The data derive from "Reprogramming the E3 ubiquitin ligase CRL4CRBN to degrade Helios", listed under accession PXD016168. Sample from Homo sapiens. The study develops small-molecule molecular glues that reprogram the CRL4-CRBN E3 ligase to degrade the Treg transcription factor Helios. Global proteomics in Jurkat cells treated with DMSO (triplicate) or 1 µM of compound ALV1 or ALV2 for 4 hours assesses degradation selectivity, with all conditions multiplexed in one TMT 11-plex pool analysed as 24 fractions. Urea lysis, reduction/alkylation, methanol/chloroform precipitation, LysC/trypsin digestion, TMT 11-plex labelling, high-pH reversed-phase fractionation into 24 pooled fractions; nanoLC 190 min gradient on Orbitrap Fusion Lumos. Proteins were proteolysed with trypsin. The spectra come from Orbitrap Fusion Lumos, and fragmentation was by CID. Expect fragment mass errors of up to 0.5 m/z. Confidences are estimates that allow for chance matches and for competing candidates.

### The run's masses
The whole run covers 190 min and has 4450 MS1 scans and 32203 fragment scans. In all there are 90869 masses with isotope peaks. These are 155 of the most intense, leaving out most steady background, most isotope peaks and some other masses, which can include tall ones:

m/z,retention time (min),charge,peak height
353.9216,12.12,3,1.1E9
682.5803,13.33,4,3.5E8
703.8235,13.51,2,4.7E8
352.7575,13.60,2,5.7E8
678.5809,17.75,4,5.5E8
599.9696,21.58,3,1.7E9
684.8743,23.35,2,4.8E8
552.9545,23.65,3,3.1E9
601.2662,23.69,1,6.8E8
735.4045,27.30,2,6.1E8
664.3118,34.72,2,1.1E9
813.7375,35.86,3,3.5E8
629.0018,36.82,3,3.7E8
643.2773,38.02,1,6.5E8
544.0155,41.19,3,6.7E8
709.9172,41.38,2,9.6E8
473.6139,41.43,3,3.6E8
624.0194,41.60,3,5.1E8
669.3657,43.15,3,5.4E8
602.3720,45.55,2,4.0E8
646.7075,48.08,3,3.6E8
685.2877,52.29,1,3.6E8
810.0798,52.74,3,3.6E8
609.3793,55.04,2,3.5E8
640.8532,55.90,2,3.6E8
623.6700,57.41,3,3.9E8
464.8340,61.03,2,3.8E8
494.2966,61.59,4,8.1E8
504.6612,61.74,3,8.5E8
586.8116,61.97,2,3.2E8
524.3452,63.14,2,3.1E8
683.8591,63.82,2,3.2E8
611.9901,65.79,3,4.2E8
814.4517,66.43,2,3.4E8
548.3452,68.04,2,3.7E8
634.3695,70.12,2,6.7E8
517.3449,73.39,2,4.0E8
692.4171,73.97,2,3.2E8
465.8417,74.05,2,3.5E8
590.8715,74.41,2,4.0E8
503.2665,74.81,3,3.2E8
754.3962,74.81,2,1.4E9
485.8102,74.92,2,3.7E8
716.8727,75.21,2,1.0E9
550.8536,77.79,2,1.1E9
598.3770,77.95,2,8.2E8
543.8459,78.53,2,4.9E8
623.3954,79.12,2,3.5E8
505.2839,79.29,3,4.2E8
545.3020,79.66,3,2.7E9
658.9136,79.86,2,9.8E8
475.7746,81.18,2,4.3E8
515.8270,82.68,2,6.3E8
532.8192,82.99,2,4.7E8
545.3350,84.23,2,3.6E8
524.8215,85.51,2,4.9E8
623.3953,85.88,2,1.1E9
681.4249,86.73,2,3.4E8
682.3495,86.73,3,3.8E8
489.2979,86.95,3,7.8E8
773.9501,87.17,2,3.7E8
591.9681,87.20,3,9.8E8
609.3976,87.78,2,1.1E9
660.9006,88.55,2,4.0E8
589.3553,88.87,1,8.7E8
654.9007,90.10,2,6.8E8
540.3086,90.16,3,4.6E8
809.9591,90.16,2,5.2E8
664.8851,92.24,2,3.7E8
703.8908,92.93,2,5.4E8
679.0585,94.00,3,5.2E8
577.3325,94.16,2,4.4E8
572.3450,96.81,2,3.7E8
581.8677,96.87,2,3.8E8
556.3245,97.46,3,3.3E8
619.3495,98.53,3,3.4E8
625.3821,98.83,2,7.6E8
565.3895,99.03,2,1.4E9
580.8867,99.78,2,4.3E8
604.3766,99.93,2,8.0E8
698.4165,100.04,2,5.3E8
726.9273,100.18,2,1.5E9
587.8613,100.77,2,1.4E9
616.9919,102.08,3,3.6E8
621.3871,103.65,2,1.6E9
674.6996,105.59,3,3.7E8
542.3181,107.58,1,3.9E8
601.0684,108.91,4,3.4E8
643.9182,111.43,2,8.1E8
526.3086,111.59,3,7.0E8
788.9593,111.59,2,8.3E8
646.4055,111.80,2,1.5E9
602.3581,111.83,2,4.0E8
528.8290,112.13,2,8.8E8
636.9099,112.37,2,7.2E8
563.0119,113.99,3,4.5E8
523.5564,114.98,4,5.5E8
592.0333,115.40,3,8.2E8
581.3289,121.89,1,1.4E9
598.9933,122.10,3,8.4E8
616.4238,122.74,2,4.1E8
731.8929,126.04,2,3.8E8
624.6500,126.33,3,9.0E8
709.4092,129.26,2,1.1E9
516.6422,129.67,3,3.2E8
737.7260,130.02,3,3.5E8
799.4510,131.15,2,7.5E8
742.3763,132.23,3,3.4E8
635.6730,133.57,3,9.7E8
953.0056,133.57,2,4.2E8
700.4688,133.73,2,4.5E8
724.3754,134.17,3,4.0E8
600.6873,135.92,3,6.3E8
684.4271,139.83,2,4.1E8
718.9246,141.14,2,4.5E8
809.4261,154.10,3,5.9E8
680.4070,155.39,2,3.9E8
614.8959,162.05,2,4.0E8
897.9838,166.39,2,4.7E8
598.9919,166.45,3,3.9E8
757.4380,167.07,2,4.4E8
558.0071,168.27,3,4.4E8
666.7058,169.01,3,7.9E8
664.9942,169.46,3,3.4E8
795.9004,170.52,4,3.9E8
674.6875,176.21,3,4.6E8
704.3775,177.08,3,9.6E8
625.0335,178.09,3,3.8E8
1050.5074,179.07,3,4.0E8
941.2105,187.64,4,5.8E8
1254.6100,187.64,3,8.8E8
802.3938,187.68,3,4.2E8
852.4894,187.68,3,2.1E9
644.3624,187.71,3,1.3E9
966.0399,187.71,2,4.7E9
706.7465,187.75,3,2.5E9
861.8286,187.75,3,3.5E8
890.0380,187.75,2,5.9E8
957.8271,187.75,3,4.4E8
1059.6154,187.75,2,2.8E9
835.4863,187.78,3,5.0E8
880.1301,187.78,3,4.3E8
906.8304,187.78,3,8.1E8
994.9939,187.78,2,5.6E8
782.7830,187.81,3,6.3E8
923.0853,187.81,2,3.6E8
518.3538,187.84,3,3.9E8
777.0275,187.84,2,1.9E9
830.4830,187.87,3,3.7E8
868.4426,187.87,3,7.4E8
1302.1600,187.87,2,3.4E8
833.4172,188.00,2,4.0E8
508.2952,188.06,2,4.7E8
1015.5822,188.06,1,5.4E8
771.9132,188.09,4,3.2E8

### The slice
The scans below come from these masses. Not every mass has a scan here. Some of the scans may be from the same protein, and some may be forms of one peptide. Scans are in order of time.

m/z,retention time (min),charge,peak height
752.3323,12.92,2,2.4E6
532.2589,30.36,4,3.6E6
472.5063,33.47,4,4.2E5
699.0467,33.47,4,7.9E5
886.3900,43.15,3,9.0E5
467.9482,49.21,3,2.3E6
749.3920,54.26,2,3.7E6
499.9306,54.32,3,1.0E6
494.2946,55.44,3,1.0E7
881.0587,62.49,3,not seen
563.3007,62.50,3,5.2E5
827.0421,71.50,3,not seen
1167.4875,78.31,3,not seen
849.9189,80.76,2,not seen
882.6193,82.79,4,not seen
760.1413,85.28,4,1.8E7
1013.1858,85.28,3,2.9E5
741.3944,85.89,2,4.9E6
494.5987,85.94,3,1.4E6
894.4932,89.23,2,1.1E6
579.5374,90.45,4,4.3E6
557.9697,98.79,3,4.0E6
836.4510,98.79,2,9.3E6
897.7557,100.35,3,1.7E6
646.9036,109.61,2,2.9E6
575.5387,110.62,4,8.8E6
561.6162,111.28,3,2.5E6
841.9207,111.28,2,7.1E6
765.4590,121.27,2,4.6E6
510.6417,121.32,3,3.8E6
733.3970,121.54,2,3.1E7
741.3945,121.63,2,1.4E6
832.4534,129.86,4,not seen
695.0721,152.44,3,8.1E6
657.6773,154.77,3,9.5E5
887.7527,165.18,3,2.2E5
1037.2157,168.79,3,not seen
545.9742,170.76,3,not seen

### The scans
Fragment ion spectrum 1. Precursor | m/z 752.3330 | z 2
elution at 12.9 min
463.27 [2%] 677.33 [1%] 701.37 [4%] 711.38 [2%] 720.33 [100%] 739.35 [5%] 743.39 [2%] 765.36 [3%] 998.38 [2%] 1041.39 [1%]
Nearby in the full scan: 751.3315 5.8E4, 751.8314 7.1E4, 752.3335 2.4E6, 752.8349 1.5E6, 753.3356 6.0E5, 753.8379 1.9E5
Fragment assignments: 463.27 [y5], 739.35 [y7], 998.38 [y10], 765.36 [b5], 1041.39 [b7]
Likeliest peptide: (+229.16)-M(+15.99)EGSDFESSGGR
Est. probability: 0.90

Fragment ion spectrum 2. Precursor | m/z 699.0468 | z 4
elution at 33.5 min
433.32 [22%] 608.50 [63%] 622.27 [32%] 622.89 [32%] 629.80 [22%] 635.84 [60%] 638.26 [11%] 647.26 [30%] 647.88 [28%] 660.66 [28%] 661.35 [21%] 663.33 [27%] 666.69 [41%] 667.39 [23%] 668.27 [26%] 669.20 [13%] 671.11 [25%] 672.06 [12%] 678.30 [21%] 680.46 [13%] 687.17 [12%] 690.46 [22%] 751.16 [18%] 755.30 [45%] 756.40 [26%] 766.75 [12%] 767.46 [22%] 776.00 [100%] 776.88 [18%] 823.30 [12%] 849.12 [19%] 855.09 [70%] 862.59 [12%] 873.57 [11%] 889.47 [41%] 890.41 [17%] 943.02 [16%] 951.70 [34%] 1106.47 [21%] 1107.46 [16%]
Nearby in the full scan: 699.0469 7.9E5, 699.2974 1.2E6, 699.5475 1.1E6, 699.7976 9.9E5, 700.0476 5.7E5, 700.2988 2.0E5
Fragment assignments: 668.27 [y5], 755.30 [y6], 647.26 [y11^2+], 776.00 [y13^2+], 635.84 [y16^3+], 661.35 [b4], 889.47 [b6], 1106.47 [b8], 622.27 [b9^2+], 751.16 [b11^2+], 951.70 [b15^2+], 855.09 [b20^3+], 638.26 [y11-H2O^2+], 862.59 [b14-H2O^2+], 669.20 [y5 M+1], 890.41 [b6 M+1], 1107.46 [b8 M+1]
Likeliest peptide: (+229.16)-C(+57.02)GTILDC(+57.02)GHPC(+57.02)PGSC(+57.02)HSC(+57.02)FEGR
Est. probability: 0.99

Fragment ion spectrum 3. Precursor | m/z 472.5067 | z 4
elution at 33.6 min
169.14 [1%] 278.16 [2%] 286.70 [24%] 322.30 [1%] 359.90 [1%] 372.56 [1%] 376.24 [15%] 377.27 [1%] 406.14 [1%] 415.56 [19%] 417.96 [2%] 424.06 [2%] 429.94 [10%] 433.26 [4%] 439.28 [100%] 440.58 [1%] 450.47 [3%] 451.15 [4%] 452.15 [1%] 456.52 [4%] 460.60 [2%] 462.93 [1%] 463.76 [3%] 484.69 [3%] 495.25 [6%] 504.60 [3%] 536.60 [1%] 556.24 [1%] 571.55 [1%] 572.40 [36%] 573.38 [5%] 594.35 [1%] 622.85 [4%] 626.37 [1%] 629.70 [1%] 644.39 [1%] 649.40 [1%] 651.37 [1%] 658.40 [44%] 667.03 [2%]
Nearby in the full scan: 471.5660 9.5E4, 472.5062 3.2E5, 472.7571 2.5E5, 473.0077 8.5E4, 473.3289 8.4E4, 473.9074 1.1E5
Fragment assignments: 376.24 [y1], 572.40 [y3], 286.70 [y3^2+], 622.85 [b8^2+], 415.56 [b8^3+], 658.40 [b9^2+], 439.28 [b9^3+], 504.60 [b11^3+], 451.15 [y6-H2O^2+], 377.27 [y1 M+1], 573.38 [y3 M+1]
Likeliest peptide: (+229.16)-GMHYLHM(+15.99)EAPVK(+229.16)
Est. probability: 0.99

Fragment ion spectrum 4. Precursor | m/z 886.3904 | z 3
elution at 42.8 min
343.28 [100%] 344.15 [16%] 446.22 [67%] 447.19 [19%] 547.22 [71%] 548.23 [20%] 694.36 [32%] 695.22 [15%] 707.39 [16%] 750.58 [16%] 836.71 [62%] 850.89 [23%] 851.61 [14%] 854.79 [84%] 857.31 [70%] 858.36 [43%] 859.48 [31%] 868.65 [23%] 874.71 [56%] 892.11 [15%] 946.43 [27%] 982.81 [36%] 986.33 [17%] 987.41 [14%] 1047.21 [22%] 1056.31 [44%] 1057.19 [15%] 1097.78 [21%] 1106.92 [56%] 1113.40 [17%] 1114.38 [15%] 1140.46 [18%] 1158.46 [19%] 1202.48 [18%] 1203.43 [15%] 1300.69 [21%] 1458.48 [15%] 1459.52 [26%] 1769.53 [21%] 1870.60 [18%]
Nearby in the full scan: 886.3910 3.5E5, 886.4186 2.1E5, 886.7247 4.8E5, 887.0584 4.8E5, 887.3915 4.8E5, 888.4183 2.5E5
Fragment assignments: 446.22 [y4], 547.22 [y5], 694.36 [y6], 857.31 [y7], 986.33 [y8], 1202.48 [y10], 343.28 [b1], 851.61 [b6], 1140.46 [b8], 836.71 [b13^2+], 982.81 [b15^2+], 1056.31 [b16^2+], 1106.92 [b17^2+], 892.11 [b14-H2O^2+], 1047.21 [b16-H2O^2+], 447.19 [y4 M+1], 548.23 [y5 M+1], 695.22 [y6 M+1], 858.36 [y7 M+1], 1203.43 [y10 M+1]
Likeliest peptide: (+229.16)-LPPGEQC(+57.02)EGEEDTEYM(+15.99)TPSSR
Est. probability: 0.90

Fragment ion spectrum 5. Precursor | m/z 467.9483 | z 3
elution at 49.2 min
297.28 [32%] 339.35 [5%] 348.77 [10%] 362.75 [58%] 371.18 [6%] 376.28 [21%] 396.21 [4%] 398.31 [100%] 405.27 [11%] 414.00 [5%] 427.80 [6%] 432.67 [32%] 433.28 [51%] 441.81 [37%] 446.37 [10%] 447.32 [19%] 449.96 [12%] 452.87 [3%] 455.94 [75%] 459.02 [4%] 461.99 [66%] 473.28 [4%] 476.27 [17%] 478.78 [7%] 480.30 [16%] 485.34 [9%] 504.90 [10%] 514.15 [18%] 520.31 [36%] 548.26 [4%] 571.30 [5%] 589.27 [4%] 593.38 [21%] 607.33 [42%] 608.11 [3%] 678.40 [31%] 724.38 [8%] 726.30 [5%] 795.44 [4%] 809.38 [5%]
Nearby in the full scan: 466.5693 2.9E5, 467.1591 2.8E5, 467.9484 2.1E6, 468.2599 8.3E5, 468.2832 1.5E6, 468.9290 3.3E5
Fragment assignments: 376.28 [y1], 433.28 [y2], 520.31 [y3], 607.33 [y4], 678.40 [y5], 809.38 [y6], 405.27 [y6^2+], 480.30 [b2], 593.38 [b3], 297.28 [b3^2+], 724.38 [b4], 362.75 [b4^2+], 795.44 [b5], 398.31 [b5^2+], 441.81 [b6^2+], 485.34 [b7^2+], 514.15 [b8^2+], 396.21 [y6-H2O^2+], 452.87 [y7-H2O^2+], 476.27 [b7-H2O^2+], 504.90 [b8-H2O^2+]
Likeliest peptide: (+229.16)-LHLMASSGK(+229.16)
Est. probability: 0.99

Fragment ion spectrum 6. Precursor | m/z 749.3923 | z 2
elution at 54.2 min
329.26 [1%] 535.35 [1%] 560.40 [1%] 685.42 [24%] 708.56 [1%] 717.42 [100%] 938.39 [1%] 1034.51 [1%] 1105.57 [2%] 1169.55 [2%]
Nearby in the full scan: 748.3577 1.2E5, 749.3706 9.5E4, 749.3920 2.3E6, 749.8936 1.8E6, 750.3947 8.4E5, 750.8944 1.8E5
Fragment assignments: 329.26 [b1], 1034.51 [b7], 1105.57 [b8], 535.35 [a3]
Likeliest peptide: (+229.16)-VAYM(+15.99)NPIAM(+15.99)AR
Est. probability: 0.90

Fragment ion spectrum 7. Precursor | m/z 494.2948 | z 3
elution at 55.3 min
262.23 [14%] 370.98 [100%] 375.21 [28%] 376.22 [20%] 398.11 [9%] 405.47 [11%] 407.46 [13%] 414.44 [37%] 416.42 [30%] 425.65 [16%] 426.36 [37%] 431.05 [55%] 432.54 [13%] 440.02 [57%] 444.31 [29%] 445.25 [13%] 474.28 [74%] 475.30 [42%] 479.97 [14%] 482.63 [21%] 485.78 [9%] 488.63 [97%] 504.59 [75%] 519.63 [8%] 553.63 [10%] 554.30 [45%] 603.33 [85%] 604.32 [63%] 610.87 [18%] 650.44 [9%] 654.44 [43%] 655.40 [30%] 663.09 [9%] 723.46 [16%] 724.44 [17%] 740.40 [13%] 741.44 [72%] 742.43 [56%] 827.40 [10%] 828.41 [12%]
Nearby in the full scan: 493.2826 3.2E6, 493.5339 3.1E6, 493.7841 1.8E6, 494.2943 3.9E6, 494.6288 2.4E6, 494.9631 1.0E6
Fragment assignments: 262.23 [y2], 375.21 [y3], 474.28 [y4], 603.33 [y5], 740.40 [y6], 370.98 [y6^2+], 827.40 [y7], 414.44 [y7^2+], 519.63 [y9^2+], 444.31 [b2], 654.44 [b4], 741.44 [b5], 440.02 [b6^2+], 504.59 [b7^2+], 554.30 [b8^2+], 723.46 [b5-H2O or y6-NH3], 488.63 [precursor-H2O^3+]
Likeliest peptide: (+229.16)-LTPLSHEVISR
Est. probability: 0.99

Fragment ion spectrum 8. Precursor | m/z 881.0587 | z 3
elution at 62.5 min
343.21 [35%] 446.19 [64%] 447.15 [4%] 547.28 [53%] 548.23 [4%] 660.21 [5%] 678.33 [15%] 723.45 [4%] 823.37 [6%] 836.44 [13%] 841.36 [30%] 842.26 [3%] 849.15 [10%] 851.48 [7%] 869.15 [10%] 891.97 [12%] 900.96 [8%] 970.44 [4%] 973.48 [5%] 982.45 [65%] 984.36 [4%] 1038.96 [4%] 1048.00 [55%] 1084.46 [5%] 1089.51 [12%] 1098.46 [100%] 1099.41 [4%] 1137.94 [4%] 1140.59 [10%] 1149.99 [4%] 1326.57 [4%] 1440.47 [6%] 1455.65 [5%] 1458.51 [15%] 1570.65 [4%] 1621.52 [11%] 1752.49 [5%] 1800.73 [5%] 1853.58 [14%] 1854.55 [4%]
Compared with scan 4, this peptide measures about 16.00 Da lighter. Shared peaks include scan 4's b1, b6, b8, b13^2+, b15^2+, y4 and y5. Shifted by that mass, divided by the ion's charge: scan 4's b16^2+ to 1048.00, b17^2+ to 1098.46, y6 to 678.33, y7 to 841.36, y8 to 970.44.
Fragment assignments: 446.19 [y4], 547.28 [y5], 678.33 [y6], 841.36 [y7], 970.44 [y8], 1149.99 [y20^2+], 343.21 [b1], 723.45 [b5], 851.48 [b6], 1140.59 [b8], 1326.57 [b10], 1455.65 [b11], 1570.65 [b12], 836.44 [b13^2+], 1800.73 [b14], 900.96 [b14^2+], 982.45 [b15^2+], 1048.00 [b16^2+], 1098.46 [b17^2+], 660.21 [y6-H2O], 823.37 [y7-H2O], 891.97 [b14-H2O^2+], 973.48 [b15-H2O^2+], 1038.96 [b16-H2O^2+], 1089.51 [b17-H2O^2+], 1137.94 [b18-H2O^2+], 447.15 [y4 M+1], 548.23 [y5 M+1], 842.26 [y7 M+1]
Likeliest peptide: (+229.16)-LPPGEQC(+57.02)EGEEDTEYMTPSSR
Est. probability: 0.99

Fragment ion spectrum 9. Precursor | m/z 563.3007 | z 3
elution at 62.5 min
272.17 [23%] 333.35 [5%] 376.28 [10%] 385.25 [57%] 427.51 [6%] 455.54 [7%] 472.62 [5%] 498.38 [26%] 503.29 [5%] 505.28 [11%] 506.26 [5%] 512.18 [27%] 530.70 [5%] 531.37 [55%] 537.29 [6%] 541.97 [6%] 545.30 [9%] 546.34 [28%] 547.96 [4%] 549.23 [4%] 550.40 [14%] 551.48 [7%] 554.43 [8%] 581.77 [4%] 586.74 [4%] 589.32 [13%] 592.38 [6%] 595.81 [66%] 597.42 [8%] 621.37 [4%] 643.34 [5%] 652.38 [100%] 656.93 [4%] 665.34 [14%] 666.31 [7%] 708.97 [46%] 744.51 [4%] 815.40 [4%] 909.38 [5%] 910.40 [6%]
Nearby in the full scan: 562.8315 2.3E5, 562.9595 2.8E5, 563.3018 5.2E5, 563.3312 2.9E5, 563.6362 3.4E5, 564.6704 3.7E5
Fragment assignments: 272.17 [y2], 385.25 [y3], 498.38 [y4], 597.42 [y5], 744.51 [y6], 550.40 [y9^2+], 589.32 [b4], 815.40 [b6], 546.34 [b8^2+], 595.81 [b9^2+], 652.38 [b10^2+], 708.97 [b11^2+], 537.29 [b8-H2O^2+], 586.74 [b9-H2O^2+], 643.34 [b10-H2O^2+]
Likeliest peptide: (+229.16)-QSGSPEEM(+15.99)VLLPR
Est. probability: 0.99

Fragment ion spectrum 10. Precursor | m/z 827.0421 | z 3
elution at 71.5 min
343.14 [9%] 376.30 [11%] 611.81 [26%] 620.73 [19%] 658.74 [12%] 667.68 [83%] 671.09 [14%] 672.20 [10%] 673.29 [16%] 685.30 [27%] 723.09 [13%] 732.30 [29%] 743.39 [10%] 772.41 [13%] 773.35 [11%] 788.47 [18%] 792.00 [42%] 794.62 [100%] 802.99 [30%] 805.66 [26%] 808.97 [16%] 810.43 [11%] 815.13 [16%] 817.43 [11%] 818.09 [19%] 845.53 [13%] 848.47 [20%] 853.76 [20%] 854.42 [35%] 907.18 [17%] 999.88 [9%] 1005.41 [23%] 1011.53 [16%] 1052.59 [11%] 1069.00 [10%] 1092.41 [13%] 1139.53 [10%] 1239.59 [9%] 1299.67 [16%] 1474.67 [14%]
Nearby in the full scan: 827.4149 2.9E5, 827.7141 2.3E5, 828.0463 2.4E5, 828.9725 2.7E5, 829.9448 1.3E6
Fragment assignments: 343.14 [y3], 1005.41 [y9], 1092.41 [y10], 1239.59 [y11], 671.09 [y12^2+], 848.47 [b5], 1011.53 [b6], 1139.53 [b7], 1474.67 [b10], 810.43 [y8-H3PO4], 620.73 [y11^2+ or b8^2+], 685.30 [b4 or b9-H2O^2+], 794.62 [precursor-H3PO4^3+]
Likeliest peptide: (+229.16)-TPEQYYQTFSPSSSHS(+79.97)PAR
Est. probability: 0.65
Next best: (+229.16)-TPEQYYQTFSPSSS(+79.97)HSPAR - 0.15; (+229.16)-TPEQYYQTFSPSS(+79.97)SHSPAR - 0.10; (+229.16)-TPEQYYQTFSPS(+79.97)SSHSPAR - 0.05
The doubt is over which residue is modified.

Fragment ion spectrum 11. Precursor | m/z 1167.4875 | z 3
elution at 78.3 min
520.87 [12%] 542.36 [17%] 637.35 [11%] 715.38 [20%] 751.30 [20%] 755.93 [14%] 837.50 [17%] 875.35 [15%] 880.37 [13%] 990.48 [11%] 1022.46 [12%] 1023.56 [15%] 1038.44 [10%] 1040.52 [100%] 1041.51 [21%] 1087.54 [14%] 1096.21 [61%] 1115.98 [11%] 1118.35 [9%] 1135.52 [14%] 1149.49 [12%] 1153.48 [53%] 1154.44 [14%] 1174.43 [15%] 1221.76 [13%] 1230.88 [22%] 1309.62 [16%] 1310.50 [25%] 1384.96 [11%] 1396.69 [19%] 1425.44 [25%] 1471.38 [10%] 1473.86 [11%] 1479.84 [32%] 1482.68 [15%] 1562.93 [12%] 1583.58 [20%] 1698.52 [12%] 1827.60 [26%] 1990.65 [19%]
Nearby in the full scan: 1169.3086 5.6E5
Fragment assignments: 637.35 [y3], 751.30 [y4], 880.37 [y5], 1040.52 [y6], 520.87 [y6^2+], 1153.48 [y7], 1309.62 [y9], 1396.69 [y10], 755.93 [y11^2+], 837.50 [y12^2+], 1038.44 [y16^2+], 1471.38 [y23^2+], 715.38 [b5], 875.35 [b6], 990.48 [b7], 1310.50 [b9], 1425.44 [b10], 1482.68 [b11], 1583.58 [b12], 1698.52 [b13], 1827.60 [b14], 1990.65 [b15], 1174.43 [b19^2+], 1230.88 [b20^2+], 1562.93 [b25^2+], 1022.46 [y6-H2O], 1135.52 [y7-H2O], 1115.98 [b18-H2O^2+], 1096.21 [y17^2+ or b17^2+], 1384.96 [y21-NH3^2+ or y21-H2O^2+], 1041.51 [y6 M+1], 1154.44 [y7 M+1]
Likeliest peptide: (+229.16)-VN(+0.98)DGVC(+57.02)DC(+57.02)C(+57.02)DGTDEYNSGVIC(+57.02)ENTC(+57.02)K(+229.16)
Est. probability: 0.90

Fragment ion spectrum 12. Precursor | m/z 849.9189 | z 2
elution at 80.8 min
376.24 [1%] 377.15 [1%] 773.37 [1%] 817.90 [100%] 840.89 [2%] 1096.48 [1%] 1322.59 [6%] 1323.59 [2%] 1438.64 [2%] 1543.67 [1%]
Fragment assignments: 376.24 [y1], 773.37 [y4], 1096.48 [y6], 1322.59 [y8], 377.15 [b1], 840.89 [precursor-H2O^2+]
Likeliest peptide: (+229.16)-M(+15.99)PEC(+57.02)YFYSK(+229.16)
Est. probability: 0.90

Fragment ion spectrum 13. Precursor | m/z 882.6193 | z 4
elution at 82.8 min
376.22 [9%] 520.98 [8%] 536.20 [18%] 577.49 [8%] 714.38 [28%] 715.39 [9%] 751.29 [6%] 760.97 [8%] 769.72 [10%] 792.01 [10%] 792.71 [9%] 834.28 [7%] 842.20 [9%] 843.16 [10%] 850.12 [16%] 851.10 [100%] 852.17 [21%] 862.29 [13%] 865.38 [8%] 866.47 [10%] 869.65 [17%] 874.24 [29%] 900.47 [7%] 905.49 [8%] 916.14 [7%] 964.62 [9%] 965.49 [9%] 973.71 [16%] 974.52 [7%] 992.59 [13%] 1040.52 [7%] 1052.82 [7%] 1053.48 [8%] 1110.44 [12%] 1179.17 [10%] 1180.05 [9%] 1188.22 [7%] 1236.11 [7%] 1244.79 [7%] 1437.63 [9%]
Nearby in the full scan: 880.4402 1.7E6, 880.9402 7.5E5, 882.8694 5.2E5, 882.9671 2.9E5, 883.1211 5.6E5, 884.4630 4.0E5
Compared with scan 11, the neutral mass is about 27.01 Da heavier. Shared peaks include scan 11's y4, y6 and y6^2+. Shifted by that mass, divided by the ion's charge: scan 11's b19^2+ to 1188.22, b20^2+ to 1244.79, y11^2+ to 769.72, y12^2+ to 851.10.
Fragment assignments: 376.22 [y1], 536.20 [y2], 751.29 [y4], 1040.52 [y6], 520.98 [y6^2+], 577.49 [y7^2+], 769.72 [y11^2+], 851.10 [y12^2+], 916.14 [y13^2+], 973.71 [y14^2+], 714.38 [b5], 874.24 [b6], 792.01 [b12^2+], 1188.22 [b19^2+], 1244.79 [b20^2+], 862.29 [y5-H2O], 1179.17 [b19-H2O^2+], 715.39 [b5 M+1]
Likeliest peptide: (+229.16)-VNDGVC(+57.02)DC(+57.02)C(+57.02)DGTDEYNS(+27.99)GVIC(+57.02)ENTC(+57.02)K(+229.16)
Est. probability: 0.75
Next best: (+229.16)-VNDGVC(+57.02)DC(+57.02)C(+57.02)DGT(+27.99)DEYNSGVIC(+57.02)ENTC(+57.02)K(+229.16) - 0.05; anything else - 0.20
The doubt is over which residue is modified.

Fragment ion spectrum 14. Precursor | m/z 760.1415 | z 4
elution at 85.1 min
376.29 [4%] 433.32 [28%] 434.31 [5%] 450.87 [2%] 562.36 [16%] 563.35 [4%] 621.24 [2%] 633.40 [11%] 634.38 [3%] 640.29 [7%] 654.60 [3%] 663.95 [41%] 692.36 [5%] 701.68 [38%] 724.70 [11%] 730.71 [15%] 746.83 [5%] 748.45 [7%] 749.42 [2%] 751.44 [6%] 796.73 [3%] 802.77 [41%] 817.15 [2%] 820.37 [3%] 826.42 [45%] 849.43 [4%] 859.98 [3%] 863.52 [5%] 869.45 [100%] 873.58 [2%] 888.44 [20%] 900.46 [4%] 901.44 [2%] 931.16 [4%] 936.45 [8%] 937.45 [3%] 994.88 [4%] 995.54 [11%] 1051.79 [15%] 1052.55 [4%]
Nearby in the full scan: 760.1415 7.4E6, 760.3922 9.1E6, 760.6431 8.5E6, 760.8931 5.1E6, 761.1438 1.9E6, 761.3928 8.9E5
Fragment assignments: 376.29 [y1], 433.32 [y2], 562.36 [y3], 633.40 [y4], 748.45 [y5], 849.43 [y6], 936.45 [y7], 873.58 [b14^2+], 931.16 [b15^2+], 663.95 [b17^3+], 1051.79 [b18^2+], 701.68 [b18^3+], 730.71 [b19^3+], 826.42 [b22^3+], 869.45 [b23^3+], 888.44 [b24^3+], 724.70 [b19-H2O^3+ or b19-NH3^3+], 802.77 [b21^3+ or y21^3+], 434.31 [y2 M+1], 563.35 [y3 M+1], 634.38 [y4 M+1], 749.42 [y5 M+1], 937.45 [y7 M+1]
Likeliest peptide: (+229.16)-GC(+57.02)ALADHLLHTQAQDGAISTDAEGK(+229.16)
Est. probability: 0.99

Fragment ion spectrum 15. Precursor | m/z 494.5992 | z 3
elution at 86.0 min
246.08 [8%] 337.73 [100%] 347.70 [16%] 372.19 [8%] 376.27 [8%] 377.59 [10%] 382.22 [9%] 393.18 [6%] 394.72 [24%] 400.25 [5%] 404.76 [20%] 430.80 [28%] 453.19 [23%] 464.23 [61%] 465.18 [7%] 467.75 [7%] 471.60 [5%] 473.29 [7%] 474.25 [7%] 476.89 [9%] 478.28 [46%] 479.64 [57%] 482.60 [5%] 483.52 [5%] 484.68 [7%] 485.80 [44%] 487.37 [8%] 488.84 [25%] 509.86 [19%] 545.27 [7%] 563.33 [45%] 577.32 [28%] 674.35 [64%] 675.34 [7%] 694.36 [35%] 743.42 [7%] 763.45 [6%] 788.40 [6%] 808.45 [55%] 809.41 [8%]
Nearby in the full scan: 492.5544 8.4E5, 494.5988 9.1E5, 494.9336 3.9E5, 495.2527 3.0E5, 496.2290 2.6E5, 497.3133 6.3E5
Fragment assignments: 246.08 [y2], 393.18 [y3], 464.23 [y4], 674.35 [y6], 337.73 [y6^2+], 788.40 [y7], 394.72 [y7^2+], 400.25 [b2], 563.33 [b3], 694.36 [b4], 347.70 [b4^2+], 808.45 [b5], 404.76 [b5^2+], 453.19 [b6^2+], 509.86 [b7^2+], 382.22 [b2-H2O], 372.19 [a2], 577.32 [y5 or y10^2+], 488.84 [precursor-H2O^3+], 465.18 [y4 M+1], 675.34 [y6 M+1], 809.41 [b5 M+1]
Likeliest peptide: (+229.16)-VAYMNPIAM(+15.99)AR
Est. probability: 0.99

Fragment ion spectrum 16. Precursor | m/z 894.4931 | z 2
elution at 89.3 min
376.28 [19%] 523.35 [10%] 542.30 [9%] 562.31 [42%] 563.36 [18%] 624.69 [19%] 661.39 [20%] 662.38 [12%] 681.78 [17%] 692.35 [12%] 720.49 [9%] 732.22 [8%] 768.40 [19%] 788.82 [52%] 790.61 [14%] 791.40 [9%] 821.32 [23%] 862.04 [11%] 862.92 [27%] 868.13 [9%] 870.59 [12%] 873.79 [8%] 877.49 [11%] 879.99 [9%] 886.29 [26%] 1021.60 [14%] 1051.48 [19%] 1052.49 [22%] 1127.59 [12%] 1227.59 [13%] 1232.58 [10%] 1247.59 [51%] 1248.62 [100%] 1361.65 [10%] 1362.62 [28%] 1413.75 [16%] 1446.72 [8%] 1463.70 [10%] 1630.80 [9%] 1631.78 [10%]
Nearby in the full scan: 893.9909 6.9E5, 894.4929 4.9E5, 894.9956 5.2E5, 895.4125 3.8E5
Fragment assignments: 376.28 [y1], 562.31 [y3], 661.39 [y4], 790.61 [y5], 1051.48 [y7], 1247.59 [y9], 1361.65 [y10], 788.82 [y12^2+], 1127.59 [b10], 523.35 [b5-H2O], 720.49 [b7-NH3], 563.36 [y3 M+1]
Likeliest peptide: IVLTNPVC(+57.02)TEVGEK(+229.16)
Est. probability: 0.99

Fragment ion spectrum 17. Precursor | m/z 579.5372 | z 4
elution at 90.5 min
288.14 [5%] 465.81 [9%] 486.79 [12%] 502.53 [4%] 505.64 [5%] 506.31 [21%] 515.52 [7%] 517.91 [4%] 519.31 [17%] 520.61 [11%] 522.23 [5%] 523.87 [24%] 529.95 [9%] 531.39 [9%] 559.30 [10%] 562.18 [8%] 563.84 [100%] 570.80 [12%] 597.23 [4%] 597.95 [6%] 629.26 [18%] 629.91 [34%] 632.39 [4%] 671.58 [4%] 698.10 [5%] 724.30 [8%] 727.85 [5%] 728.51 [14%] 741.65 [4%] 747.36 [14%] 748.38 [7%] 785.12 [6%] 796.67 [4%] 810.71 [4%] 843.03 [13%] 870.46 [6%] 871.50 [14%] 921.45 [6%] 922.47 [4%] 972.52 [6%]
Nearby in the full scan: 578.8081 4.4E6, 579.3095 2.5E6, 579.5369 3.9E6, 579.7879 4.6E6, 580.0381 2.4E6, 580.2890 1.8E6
Fragment assignments: 288.14 [y2], 724.30 [y5], 629.26 [y9^2+], 698.10 [y10^2+], 465.81 [y10^3+], 741.65 [y11^2+], 785.12 [y12^2+], 523.87 [y12^3+], 519.31 [b3], 632.39 [b4], 747.36 [b5], 921.45 [b7], 529.95 [b8^2+], 671.58 [b10^2+], 727.85 [b11^2+], 796.67 [b12^2+], 531.39 [b12^3+], 748.38 [b5 M+1], 922.47 [b7 M+1]
Likeliest peptide: (+229.16)-AFAIDSSHPWLHEC(+57.02)M(+15.99)IR
Est. probability: 0.99

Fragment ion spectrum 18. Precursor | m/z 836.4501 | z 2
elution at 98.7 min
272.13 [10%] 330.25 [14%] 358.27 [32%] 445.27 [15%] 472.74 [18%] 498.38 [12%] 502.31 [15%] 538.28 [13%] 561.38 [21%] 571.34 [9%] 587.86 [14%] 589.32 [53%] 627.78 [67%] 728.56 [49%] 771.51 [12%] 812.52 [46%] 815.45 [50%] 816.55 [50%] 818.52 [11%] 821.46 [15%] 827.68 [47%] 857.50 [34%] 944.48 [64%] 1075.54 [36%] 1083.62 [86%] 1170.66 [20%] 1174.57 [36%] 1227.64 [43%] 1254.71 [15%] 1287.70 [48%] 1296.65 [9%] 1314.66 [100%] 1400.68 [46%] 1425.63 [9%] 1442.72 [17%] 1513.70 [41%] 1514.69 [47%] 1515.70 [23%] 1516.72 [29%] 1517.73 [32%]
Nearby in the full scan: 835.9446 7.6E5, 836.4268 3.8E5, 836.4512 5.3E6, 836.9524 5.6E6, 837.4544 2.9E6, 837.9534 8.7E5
Relative to scan 9, this peptide measures about 15.99 Da lighter. The peaks in common include that scan's b4, b6, y2 and y4. Shifted by that mass: that scan's y6 to 728.56.
Fragment assignments: 272.13 [y2], 498.38 [y4], 728.56 [y6], 857.50 [y7], 1083.62 [y9], 1170.66 [y10], 1227.64 [y11], 1314.66 [y12], 358.27 [b1], 445.27 [b2], 502.31 [b3], 589.32 [b4], 815.45 [b6], 944.48 [b7], 1075.54 [b8], 1174.57 [b9], 1287.70 [b10], 1400.68 [b11], 1296.65 [y12-H2O], 571.34 [b4-H2O], 330.25 [a1], 561.38 [a4], 827.68 [precursor-H2O^2+]
Likeliest peptide: (+229.16)-QSGSPEEMVLLPR
Est. probability: 0.99

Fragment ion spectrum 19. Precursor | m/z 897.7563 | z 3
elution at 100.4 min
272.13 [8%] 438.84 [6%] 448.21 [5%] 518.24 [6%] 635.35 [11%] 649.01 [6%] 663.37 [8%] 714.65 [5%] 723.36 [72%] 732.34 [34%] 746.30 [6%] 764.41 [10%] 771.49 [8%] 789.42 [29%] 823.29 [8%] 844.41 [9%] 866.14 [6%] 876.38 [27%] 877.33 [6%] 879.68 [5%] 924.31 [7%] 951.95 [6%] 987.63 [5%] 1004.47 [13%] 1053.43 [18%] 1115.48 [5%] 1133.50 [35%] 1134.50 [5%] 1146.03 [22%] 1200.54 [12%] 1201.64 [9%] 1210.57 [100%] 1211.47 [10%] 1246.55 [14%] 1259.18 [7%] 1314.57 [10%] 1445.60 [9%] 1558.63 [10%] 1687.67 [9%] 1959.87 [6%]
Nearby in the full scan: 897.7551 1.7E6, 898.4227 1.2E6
Fragment assignments: no ion series assigned
Likeliest peptide: not identified

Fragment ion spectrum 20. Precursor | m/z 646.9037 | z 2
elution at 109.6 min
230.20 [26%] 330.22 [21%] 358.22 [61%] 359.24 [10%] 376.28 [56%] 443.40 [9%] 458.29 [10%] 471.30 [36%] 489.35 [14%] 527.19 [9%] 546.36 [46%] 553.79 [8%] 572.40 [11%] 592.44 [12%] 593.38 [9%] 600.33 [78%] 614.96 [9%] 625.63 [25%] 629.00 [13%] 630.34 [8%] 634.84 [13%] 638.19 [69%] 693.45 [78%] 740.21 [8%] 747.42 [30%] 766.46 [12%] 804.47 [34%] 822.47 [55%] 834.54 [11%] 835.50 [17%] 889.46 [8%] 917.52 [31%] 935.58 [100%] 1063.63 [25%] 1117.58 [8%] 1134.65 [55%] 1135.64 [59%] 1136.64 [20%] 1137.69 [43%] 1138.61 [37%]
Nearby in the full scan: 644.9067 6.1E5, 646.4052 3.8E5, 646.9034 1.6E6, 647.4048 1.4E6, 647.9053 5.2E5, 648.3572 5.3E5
Fragment assignments: 376.28 [y1], 489.35 [y2], 546.36 [y3], 693.45 [y4], 822.47 [y5], 935.58 [y6], 358.22 [b1], 471.30 [b2], 600.33 [b3], 747.42 [b4], 804.47 [b5], 917.52 [b6], 330.22 [a1], 443.40 [a2], 572.40 [a3], 638.19 [precursor-H2O^2+]
Likeliest peptide: (+229.16)-QLEFGLK(+229.16)
Est. probability: 0.99

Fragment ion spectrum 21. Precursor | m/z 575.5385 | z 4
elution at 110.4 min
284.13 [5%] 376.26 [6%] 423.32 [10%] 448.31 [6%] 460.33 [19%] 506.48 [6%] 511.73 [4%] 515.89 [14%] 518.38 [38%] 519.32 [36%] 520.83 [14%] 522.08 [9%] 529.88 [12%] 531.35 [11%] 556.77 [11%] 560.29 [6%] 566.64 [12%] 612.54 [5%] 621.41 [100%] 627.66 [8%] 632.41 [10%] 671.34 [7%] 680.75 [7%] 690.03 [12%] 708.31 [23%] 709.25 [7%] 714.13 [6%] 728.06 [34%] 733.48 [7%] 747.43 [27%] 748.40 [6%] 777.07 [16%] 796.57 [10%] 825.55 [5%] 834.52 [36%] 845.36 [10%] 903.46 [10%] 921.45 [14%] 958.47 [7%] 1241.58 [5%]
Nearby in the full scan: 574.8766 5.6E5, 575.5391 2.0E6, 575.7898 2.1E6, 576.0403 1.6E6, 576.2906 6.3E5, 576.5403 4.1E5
Against scan 17, the neutral mass is about 15.99 Da lighter. Shared peaks include scan 17's b4, b5, b7, b8^2+, b11^2+, b12^2+ and b12^3+. Moved by the same mass, divided by the ion's charge: that scan's y5 to 708.31, y9^2+ to 621.41, y10^2+ to 690.03, y10^3+ to 460.33, y11^2+ to 733.48.
Fragment assignments: 708.31 [y5], 845.36 [y6], 423.32 [y6^2+], 958.47 [y7], 1241.58 [y9], 621.41 [y9^2+], 690.03 [y10^2+], 460.33 [y10^3+], 733.48 [y11^2+], 777.07 [y12^2+], 518.38 [y12^3+], 556.77 [y13^3+], 448.31 [b2], 632.41 [b4], 747.43 [b5], 921.45 [b7], 529.88 [b8^2+], 728.06 [b11^2+], 796.57 [b12^2+], 531.35 [b12^3+], 627.66 [b14^3+], 680.75 [y10-H2O^2+], 825.55 [y13-H2O^2+], 903.46 [b7-H2O], 520.83 [b8-H2O^2+], 834.52 [y13^2+ or b6], 709.25 [y5 M+1], 748.40 [b5 M+1]
Likeliest peptide: (+229.16)-AFAIDSSHPWLHEC(+57.02)MIR
Est. probability: 0.99

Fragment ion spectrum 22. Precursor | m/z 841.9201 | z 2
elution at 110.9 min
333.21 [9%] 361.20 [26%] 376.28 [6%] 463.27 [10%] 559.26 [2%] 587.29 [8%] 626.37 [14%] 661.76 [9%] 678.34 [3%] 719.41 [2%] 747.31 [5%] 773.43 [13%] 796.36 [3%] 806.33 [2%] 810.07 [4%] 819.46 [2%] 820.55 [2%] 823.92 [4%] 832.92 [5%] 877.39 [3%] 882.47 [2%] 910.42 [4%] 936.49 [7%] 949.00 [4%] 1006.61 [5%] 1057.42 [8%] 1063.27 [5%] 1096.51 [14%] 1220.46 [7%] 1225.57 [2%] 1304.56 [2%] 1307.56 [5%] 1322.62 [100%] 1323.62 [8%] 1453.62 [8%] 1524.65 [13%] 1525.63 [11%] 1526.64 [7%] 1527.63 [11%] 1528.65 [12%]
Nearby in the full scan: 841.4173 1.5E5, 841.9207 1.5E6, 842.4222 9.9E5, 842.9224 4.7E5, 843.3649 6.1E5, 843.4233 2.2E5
Against scan 12, this peptide measures about 16.00 Da lighter. Shared peaks include scan 12's y1, y4, y6 and y8. Shifted by that mass: that scan's b1 to 361.20.
Fragment assignments: 376.28 [y1], 463.27 [y2], 626.37 [y3], 773.43 [y4], 936.49 [y5], 1096.51 [y6], 1225.57 [y7], 1322.62 [y8], 661.76 [y8^2+], 361.20 [b1], 587.29 [b3], 747.31 [b4], 910.42 [b5], 1057.42 [b6], 1220.46 [b7], 1307.56 [b8], 1304.56 [y8-H2O], 333.21 [a1], 559.26 [a3], 719.41 [a4], 882.47 [a5], 832.92 [precursor-H2O^2+], 1323.62 [y8 M+1]
Likeliest peptide: (+229.16)-MPEC(+57.02)YFYSK(+229.16)
Est. probability: 0.99

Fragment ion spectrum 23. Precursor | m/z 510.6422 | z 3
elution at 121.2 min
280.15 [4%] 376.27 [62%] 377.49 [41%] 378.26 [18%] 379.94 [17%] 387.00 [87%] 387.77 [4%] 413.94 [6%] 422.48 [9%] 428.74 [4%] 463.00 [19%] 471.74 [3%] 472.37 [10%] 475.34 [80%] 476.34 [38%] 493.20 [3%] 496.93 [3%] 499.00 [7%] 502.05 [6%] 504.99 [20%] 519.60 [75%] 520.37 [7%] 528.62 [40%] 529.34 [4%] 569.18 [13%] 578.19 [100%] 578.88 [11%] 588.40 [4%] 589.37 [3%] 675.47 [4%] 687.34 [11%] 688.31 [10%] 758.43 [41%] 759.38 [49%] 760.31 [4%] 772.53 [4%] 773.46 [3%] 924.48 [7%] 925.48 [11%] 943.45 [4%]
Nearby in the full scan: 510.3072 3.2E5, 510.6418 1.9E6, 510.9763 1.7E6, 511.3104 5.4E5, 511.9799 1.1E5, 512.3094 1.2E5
Fragment assignments: 376.27 [y1], 475.34 [y2], 588.40 [y3], 675.47 [y4], 772.53 [y5], 387.00 [y5^2+], 422.48 [y6^2+], 687.34 [b4], 758.43 [b5], 379.94 [b5^2+], 471.74 [b7^2+], 528.62 [b8^2+], 578.19 [b9^2+], 924.48 [b7-H2O], 463.00 [b7-H2O^2+], 519.60 [b8-H2O^2+], 504.99 [precursor-H2O^3+]
Likeliest peptide: (+229.16)-AWAEAPSLVK(+229.16)
Est. probability: 0.99

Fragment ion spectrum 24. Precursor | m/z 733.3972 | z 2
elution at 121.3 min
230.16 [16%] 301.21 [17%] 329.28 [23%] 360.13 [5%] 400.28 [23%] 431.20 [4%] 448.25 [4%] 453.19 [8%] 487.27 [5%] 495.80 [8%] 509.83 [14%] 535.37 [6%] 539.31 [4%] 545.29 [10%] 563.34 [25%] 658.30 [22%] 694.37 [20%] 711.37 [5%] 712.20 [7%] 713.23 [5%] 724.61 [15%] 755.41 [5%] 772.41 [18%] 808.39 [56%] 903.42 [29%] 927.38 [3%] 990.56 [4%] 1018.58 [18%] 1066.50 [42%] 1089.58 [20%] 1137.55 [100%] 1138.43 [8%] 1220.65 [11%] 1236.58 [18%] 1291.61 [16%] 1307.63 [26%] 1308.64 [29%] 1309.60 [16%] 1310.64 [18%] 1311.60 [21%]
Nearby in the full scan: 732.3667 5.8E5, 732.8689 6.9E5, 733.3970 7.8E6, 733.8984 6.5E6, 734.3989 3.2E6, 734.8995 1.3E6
Against scan 15, the neutral mass is about 16.00 Da lighter. The peaks in common include scan 15's b2, b3, b4 and b5. Moved by the same mass: that scan's y4 to 448.25, y6 to 658.30, y7 to 772.41.
Fragment assignments: 448.25 [y4], 658.30 [y6], 772.41 [y7], 903.42 [y8], 1066.50 [y9], 1137.55 [y10], 329.28 [b1], 400.28 [b2], 563.34 [b3], 694.37 [b4], 808.39 [b5], 1018.58 [b7], 1089.58 [b8], 1220.65 [b9], 1291.61 [b10], 360.13 [y3-NH3], 431.20 [y4-NH3], 755.41 [y7-NH3], 545.29 [b3-H2O], 301.21 [a1], 535.37 [a3], 990.56 [a7], 724.61 [precursor-H2O^2+], 1138.43 [y10 M+1]
Likeliest peptide: (+229.16)-VAYMNPIAMAR
Est. probability: 0.99

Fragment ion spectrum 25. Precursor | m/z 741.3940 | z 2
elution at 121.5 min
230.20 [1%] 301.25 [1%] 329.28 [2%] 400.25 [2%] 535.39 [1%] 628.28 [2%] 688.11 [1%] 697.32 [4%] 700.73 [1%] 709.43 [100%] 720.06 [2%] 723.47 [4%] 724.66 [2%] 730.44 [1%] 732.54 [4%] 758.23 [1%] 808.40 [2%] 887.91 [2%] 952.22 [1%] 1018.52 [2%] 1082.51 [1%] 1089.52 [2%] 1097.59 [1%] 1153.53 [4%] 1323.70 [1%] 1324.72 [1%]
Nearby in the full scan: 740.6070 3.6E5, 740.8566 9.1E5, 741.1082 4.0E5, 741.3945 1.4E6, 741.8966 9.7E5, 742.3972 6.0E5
Relative to scan 24, this peptide measures about 15.99 Da heavier. The peaks in common include scan 24's b2, b5, b7 and b8. Moved by the same mass: that scan's y10 to 1153.53.
Fragment assignments: 1153.53 [y10], 400.25 [b2], 808.40 [b5], 1018.52 [b7], 1089.52 [b8], 301.25 [a1], 732.54 [precursor-H2O^2+]
Likeliest peptide: (+229.16)-VAYMNPIAM(+15.99)AR
Est. probability: 0.90

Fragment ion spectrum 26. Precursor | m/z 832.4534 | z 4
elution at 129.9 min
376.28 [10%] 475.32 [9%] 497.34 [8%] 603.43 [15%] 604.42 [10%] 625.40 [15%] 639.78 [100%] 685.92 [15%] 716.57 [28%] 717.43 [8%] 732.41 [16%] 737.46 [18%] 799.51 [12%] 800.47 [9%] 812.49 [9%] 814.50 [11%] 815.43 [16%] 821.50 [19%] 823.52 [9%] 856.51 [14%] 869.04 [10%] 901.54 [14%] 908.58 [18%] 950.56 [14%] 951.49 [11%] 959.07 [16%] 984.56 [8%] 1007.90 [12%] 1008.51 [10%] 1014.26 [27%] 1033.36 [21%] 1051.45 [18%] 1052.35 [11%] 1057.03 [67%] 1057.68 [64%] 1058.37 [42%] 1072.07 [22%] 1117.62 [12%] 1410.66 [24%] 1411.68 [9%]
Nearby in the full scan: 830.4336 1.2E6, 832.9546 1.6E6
Fragment assignments: 376.28 [y1], 475.32 [y2], 604.42 [y3], 1117.62 [y7], 685.92 [y9^2+], 959.07 [y13^2+], 639.78 [y13^3+], 1014.26 [y24^3+], 497.34 [b3], 625.40 [b4], 799.51 [b6], 856.51 [b7], 1410.66 [b12], 737.46 [b18^3+], 908.58 [b22^3+], 984.56 [b24^3+], 1411.68 [b12 M+1]
Likeliest peptide: (+229.16)-GPIQSSGPTIQDYLNRPRPTWEEVK(+229.16)
Est. probability: 0.85
Next best: anything else - 0.15

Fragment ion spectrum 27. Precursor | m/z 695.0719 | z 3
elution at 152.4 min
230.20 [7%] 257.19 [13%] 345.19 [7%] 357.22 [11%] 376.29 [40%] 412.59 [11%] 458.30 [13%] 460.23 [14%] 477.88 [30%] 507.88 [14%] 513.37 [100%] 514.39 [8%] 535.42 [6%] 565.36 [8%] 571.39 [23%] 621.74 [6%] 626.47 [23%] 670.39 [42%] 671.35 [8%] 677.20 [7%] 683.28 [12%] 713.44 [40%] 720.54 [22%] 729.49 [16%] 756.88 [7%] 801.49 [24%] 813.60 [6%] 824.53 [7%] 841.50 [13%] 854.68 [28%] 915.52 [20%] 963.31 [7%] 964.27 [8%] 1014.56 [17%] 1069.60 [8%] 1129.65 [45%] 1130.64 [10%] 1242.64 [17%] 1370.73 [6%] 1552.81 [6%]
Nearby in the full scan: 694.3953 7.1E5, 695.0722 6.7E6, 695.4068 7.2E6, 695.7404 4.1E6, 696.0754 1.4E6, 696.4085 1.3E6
Fragment assignments: 376.29 [y1], 513.37 [y2], 257.19 [y2^2+], 626.47 [y3], 713.44 [y4], 841.50 [y5], 477.88 [y6^2+], 1069.60 [y7], 535.42 [y7^2+], 756.88 [y11^2+], 813.60 [y12^2+], 345.19 [b1], 458.30 [b2], 571.39 [b3], 670.39 [b4], 801.49 [b5], 915.52 [b6], 1014.56 [b7], 507.88 [b7^2+], 1129.65 [b8], 565.36 [b8^2+], 1242.64 [b9], 621.74 [b9^2+], 1370.73 [b10], 729.49 [b11^2+], 854.68 [b13^2+], 824.53 [y5-NH3], 720.54 [b11-H2O^2+], 1552.81 [b12-H2O], 357.22 [y4^2+ or y7^3+], 514.39 [y2 M+1], 671.35 [b4 M+1], 1130.64 [b8 M+1]
Likeliest peptide: (+229.16)-DIIVMNVDLQSIHK(+229.16)
Est. probability: 0.99

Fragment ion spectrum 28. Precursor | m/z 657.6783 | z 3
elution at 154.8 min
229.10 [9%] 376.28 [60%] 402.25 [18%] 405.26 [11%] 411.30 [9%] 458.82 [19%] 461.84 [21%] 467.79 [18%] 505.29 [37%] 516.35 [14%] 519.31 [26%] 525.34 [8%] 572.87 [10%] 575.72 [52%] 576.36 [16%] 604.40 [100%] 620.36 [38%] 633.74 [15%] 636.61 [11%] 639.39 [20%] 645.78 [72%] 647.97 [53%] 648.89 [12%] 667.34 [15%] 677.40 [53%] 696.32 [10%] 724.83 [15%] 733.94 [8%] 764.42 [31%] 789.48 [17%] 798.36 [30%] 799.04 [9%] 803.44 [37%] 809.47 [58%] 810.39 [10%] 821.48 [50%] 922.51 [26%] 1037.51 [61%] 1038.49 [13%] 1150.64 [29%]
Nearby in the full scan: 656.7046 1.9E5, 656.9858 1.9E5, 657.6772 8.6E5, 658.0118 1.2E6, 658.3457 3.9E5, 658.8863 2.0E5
Fragment assignments: 376.28 [y1], 505.29 [y2], 620.36 [y3], 677.40 [y4], 764.42 [y5], 821.48 [y6], 411.30 [y6^2+], 467.79 [y7^2+], 525.34 [y8^2+], 639.39 [b3], 696.32 [b4], 809.47 [b5], 405.26 [b5^2+], 922.51 [b6], 461.84 [b6^2+], 1037.51 [b7], 519.31 [b7^2+], 1150.64 [b8], 575.72 [b8^2+], 604.40 [b9^2+], 647.97 [b10^2+], 733.94 [b12^2+], 798.36 [b13^2+], 803.44 [y6-H2O], 458.82 [y7-H2O^2+], 516.35 [y8-H2O^2+], 572.87 [y9-H2O^2+], 724.83 [b12-H2O^2+], 789.48 [b13-H2O^2+], 667.34 [y11^2+ or b11-H2O^2+], 810.39 [b5 M+1], 1038.49 [b7 M+1]
Likeliest peptide: (+229.16)-YDMGILDLGSGDEK(+229.16)
Est. probability: 0.99

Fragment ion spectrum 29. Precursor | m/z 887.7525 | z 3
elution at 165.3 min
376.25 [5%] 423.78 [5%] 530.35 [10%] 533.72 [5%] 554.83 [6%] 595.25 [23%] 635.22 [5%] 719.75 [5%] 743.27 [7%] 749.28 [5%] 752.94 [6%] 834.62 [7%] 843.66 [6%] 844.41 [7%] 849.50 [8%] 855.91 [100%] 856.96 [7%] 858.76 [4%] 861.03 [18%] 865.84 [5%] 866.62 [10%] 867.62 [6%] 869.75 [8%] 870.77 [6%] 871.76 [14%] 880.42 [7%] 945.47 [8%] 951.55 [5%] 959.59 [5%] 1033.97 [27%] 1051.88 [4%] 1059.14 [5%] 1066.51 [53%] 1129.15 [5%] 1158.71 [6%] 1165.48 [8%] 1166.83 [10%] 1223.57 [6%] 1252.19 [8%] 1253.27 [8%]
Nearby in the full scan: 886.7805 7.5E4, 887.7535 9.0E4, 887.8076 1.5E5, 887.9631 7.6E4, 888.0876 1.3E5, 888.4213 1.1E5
Fragment assignments: 743.27 [y6], 880.42 [y7], 1066.51 [y8], 533.72 [y8^2+], 1165.48 [y9], 719.75 [y11^2+], 1033.97 [y17^2+], 595.25 [b3], 749.28 [b5], 945.47 [b7], 1223.57 [b9]
Likeliest peptide: (+229.16)-YSDPGPVYDC(+57.02)LVWHD(-18.01)GEVWR
Est. probability: 0.25
Next best: (+229.16)-YSDPGPVYDC(+57.02)LVWHDGE(-18.01)VWR - 0.10; anything else - 0.65
The doubt is over which residue is modified.

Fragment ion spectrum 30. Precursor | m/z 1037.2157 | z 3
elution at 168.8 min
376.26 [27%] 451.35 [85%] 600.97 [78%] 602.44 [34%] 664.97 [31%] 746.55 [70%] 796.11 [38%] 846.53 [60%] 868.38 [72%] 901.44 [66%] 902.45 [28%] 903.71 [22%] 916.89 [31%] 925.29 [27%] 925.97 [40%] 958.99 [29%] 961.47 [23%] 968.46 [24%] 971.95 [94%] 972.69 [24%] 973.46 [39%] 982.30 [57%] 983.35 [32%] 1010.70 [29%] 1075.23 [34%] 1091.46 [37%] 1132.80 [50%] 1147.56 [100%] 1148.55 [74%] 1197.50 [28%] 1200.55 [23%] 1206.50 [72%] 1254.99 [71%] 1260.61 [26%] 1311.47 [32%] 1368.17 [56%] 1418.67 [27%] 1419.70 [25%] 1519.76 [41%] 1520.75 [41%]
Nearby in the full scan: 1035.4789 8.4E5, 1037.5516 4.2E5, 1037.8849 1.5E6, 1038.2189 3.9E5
Fragment assignments: 376.26 [y1], 602.44 [y3], 961.47 [y6], 1147.56 [y8], 1260.61 [y9], 1418.67 [y11], 1519.76 [y12], 1206.50 [y20^2+], 901.44 [b6], 451.35 [b6^2+], 1200.55 [b9], 600.97 [b9^2+], 664.97 [b10^2+], 746.55 [b11^2+], 796.11 [b12^2+], 925.97 [b15^2+], 982.30 [b16^2+], 1010.70 [b17^2+], 1075.23 [b18^2+], 1132.80 [b19^2+], 1254.99 [b21^2+], 1311.47 [b22^2+], 1368.17 [b23^2+], 846.53 [y5 or b13^2+], 972.69 [b7 or b16-H2O^2+], 902.45 [b6 M+1], 1148.55 [y8 M+1], 1419.70 [y11 M+1], 1520.75 [y12 M+1]
Likeliest peptide: (+229.16)-RAEISN(+0.98)AIDQYVTGTIGEDEDLIK(+229.16)
Est. probability: 0.95

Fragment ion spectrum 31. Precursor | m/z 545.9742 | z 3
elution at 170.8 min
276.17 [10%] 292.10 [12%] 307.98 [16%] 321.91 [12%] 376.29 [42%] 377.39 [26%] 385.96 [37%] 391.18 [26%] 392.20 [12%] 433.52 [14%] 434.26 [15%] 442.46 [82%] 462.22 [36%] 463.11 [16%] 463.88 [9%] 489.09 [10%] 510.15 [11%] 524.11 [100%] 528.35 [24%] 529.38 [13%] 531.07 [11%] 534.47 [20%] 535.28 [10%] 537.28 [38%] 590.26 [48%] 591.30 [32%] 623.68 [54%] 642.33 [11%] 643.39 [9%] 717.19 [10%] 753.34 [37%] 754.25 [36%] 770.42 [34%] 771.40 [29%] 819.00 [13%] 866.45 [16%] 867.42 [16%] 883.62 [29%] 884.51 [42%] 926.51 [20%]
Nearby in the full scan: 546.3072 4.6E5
Fragment assignments: 276.17 [y2], 391.18 [y3], 462.22 [y4], 590.26 [y5], 753.34 [y6], 866.45 [y7], 642.33 [b3], 770.42 [b4], 883.62 [b5], 442.46 [b5^2+], 524.11 [b6^2+], 623.68 [b8^2+], 433.52 [b5-H2O^2+ or y7^2+]
Likeliest peptide: (+229.16)-LWLQLYQADTR
Est. probability: 0.99

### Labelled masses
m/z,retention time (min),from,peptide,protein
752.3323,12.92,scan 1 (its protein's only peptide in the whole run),(+229.16)-M(+15.99)EGSDFESSGGR,ING5 (rests on one peptide)
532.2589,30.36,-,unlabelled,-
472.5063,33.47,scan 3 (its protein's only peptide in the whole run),(+229.16)-GMHYLHM(+15.99)EAPVK(+229.16),MAP3K20 (rests on one peptide)
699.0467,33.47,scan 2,(+229.16)-C(+57.02)GTILDC(+57.02)GHPC(+57.02)PGSC(+57.02)HSC(+57.02)FEGR,ZNFX1
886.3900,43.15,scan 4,(+229.16)-LPPGEQC(+57.02)EGEEDTEYM(+15.99)TPSSR,CBL
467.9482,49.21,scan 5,(+229.16)-LHLMASSGK(+229.16),VPS13C
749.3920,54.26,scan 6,(+229.16)-VAYM(+15.99)NPIAM(+15.99)AR,FAM133B (or a close relative)
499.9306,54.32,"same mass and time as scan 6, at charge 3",(+229.16)-VAYM(+15.99)NPIAM(+15.99)AR,FAM133B (or a close relative)
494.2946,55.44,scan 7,(+229.16)-LTPLSHEVISR,EIF2S3B (or a close relative)
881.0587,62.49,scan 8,(+229.16)-LPPGEQC(+57.02)EGEEDTEYMTPSSR,CBL
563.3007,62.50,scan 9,(+229.16)-QSGSPEEM(+15.99)VLLPR,VPS13C
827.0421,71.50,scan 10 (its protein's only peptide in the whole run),(+229.16)-TPEQYYQTFSPSSSHS(+79.97)PAR (site uncertain),RAI1 (rests on one peptide)
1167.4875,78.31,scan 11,(+229.16)-VN(+0.98)DGVC(+57.02)DC(+57.02)C(+57.02)DGTDEYNSGVIC(+57.02)ENTC(+57.02)K(+229.16),PRKCSH
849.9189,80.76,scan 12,(+229.16)-M(+15.99)PEC(+57.02)YFYSK(+229.16),CPSF4 (or a close relative)
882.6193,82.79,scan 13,(+229.16)-VNDGVC(+57.02)DC(+57.02)C(+57.02)DGTDEYNS(+27.99)GVIC(+57.02)ENTC(+57.02)K(+229.16) (uncertain),"PRKCSH, if the peptide is right"
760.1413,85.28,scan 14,(+229.16)-GC(+57.02)ALADHLLHTQAQDGAISTDAEGK(+229.16),TPP2
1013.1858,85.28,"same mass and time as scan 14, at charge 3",(+229.16)-GC(+57.02)ALADHLLHTQAQDGAISTDAEGK(+229.16),TPP2
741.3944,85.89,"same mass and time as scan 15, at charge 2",(+229.16)-VAYMNPIAM(+15.99)AR,FAM133B (or a close relative)
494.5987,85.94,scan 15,(+229.16)-VAYMNPIAM(+15.99)AR,FAM133B (or a close relative)
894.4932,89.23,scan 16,IVLTNPVC(+57.02)TEVGEK(+229.16),EIF2S3B (or a close relative)
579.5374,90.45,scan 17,(+229.16)-AFAIDSSHPWLHEC(+57.02)M(+15.99)IR,NAA15
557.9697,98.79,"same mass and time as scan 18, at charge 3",(+229.16)-QSGSPEEMVLLPR,VPS13C
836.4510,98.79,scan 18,(+229.16)-QSGSPEEMVLLPR,VPS13C
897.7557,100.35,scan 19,unlabelled,-
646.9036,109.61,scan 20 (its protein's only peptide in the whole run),(+229.16)-QLEFGLK(+229.16),ZNF8 (rests on one peptide)
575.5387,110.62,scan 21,(+229.16)-AFAIDSSHPWLHEC(+57.02)MIR,NAA15
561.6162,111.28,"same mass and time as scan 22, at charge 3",(+229.16)-MPEC(+57.02)YFYSK(+229.16),CPSF4 (or a close relative)
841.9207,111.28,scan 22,(+229.16)-MPEC(+57.02)YFYSK(+229.16),CPSF4 (or a close relative)
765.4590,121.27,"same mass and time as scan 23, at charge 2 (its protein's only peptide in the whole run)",(+229.16)-AWAEAPSLVK(+229.16),RAI1 (rests on one peptide)
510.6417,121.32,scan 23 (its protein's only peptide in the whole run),(+229.16)-AWAEAPSLVK(+229.16),RAI1 (rests on one peptide)
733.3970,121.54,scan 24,(+229.16)-VAYMNPIAMAR,FAM133B (or a close relative)
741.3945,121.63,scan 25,(+229.16)-VAYMNPIAM(+15.99)AR,FAM133B (or a close relative)
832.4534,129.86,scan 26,(+229.16)-GPIQSSGPTIQDYLNRPRPTWEEVK(+229.16),FAM133B
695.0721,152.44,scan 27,(+229.16)-DIIVMNVDLQSIHK(+229.16),VPS13C
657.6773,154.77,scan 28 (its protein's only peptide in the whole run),(+229.16)-YDMGILDLGSGDEK(+229.16),SBNO1 (rests on one peptide)
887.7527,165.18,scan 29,(+229.16)-YSDPGPVYDC(+57.02)LVWHD(-18.01)GEVWR (only a guess),"TPP2, if the peptide is right"
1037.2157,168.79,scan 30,(+229.16)-RAEISN(+0.98)AIDQYVTGTIGEDEDLIK(+229.16),ATIC
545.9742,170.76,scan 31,(+229.16)-LWLQLYQADTR,ZNFX1

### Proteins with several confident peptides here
- Scans 2 and 31: 2 peptides of NFX1-type zinc finger-containing protein 1 (ZNFX1, Q9P2E3). These scans cover residues 936-946 and 1435-1456 of its 1918 residues.
- Scans 5, 9, 18 and 27: 3 peptides of Intermembrane lipid transfer protein VPS13C (VPS13C, Q709C8). These scans cover residues 1646-1659, 1974-1982 and 2992-3004 of its 3753 residues.
- Scans 6, 15, 24, 25 and 26: 2 peptides of Protein FAM133B (FAM133B, Q5BKY9). These scans cover residues 8-18 and 21-45 of its 247 residues. 1 of the peptides could also come from a close relative.
- Scans 7 and 16: 2 peptides of Eukaryotic translation initiation factor 2 subunit 3B (EIF2S3B, Q2VIR3). These scans cover residues 28-38 and 427-440 of its 472 residues. Each could also come from a close relative.
- Scans 10 and 23: 2 peptides of Retinoic acid-induced protein 1 (RAI1, Q7Z5J4). These scans cover residues 330-348 and 625-634 of its 1906 residues.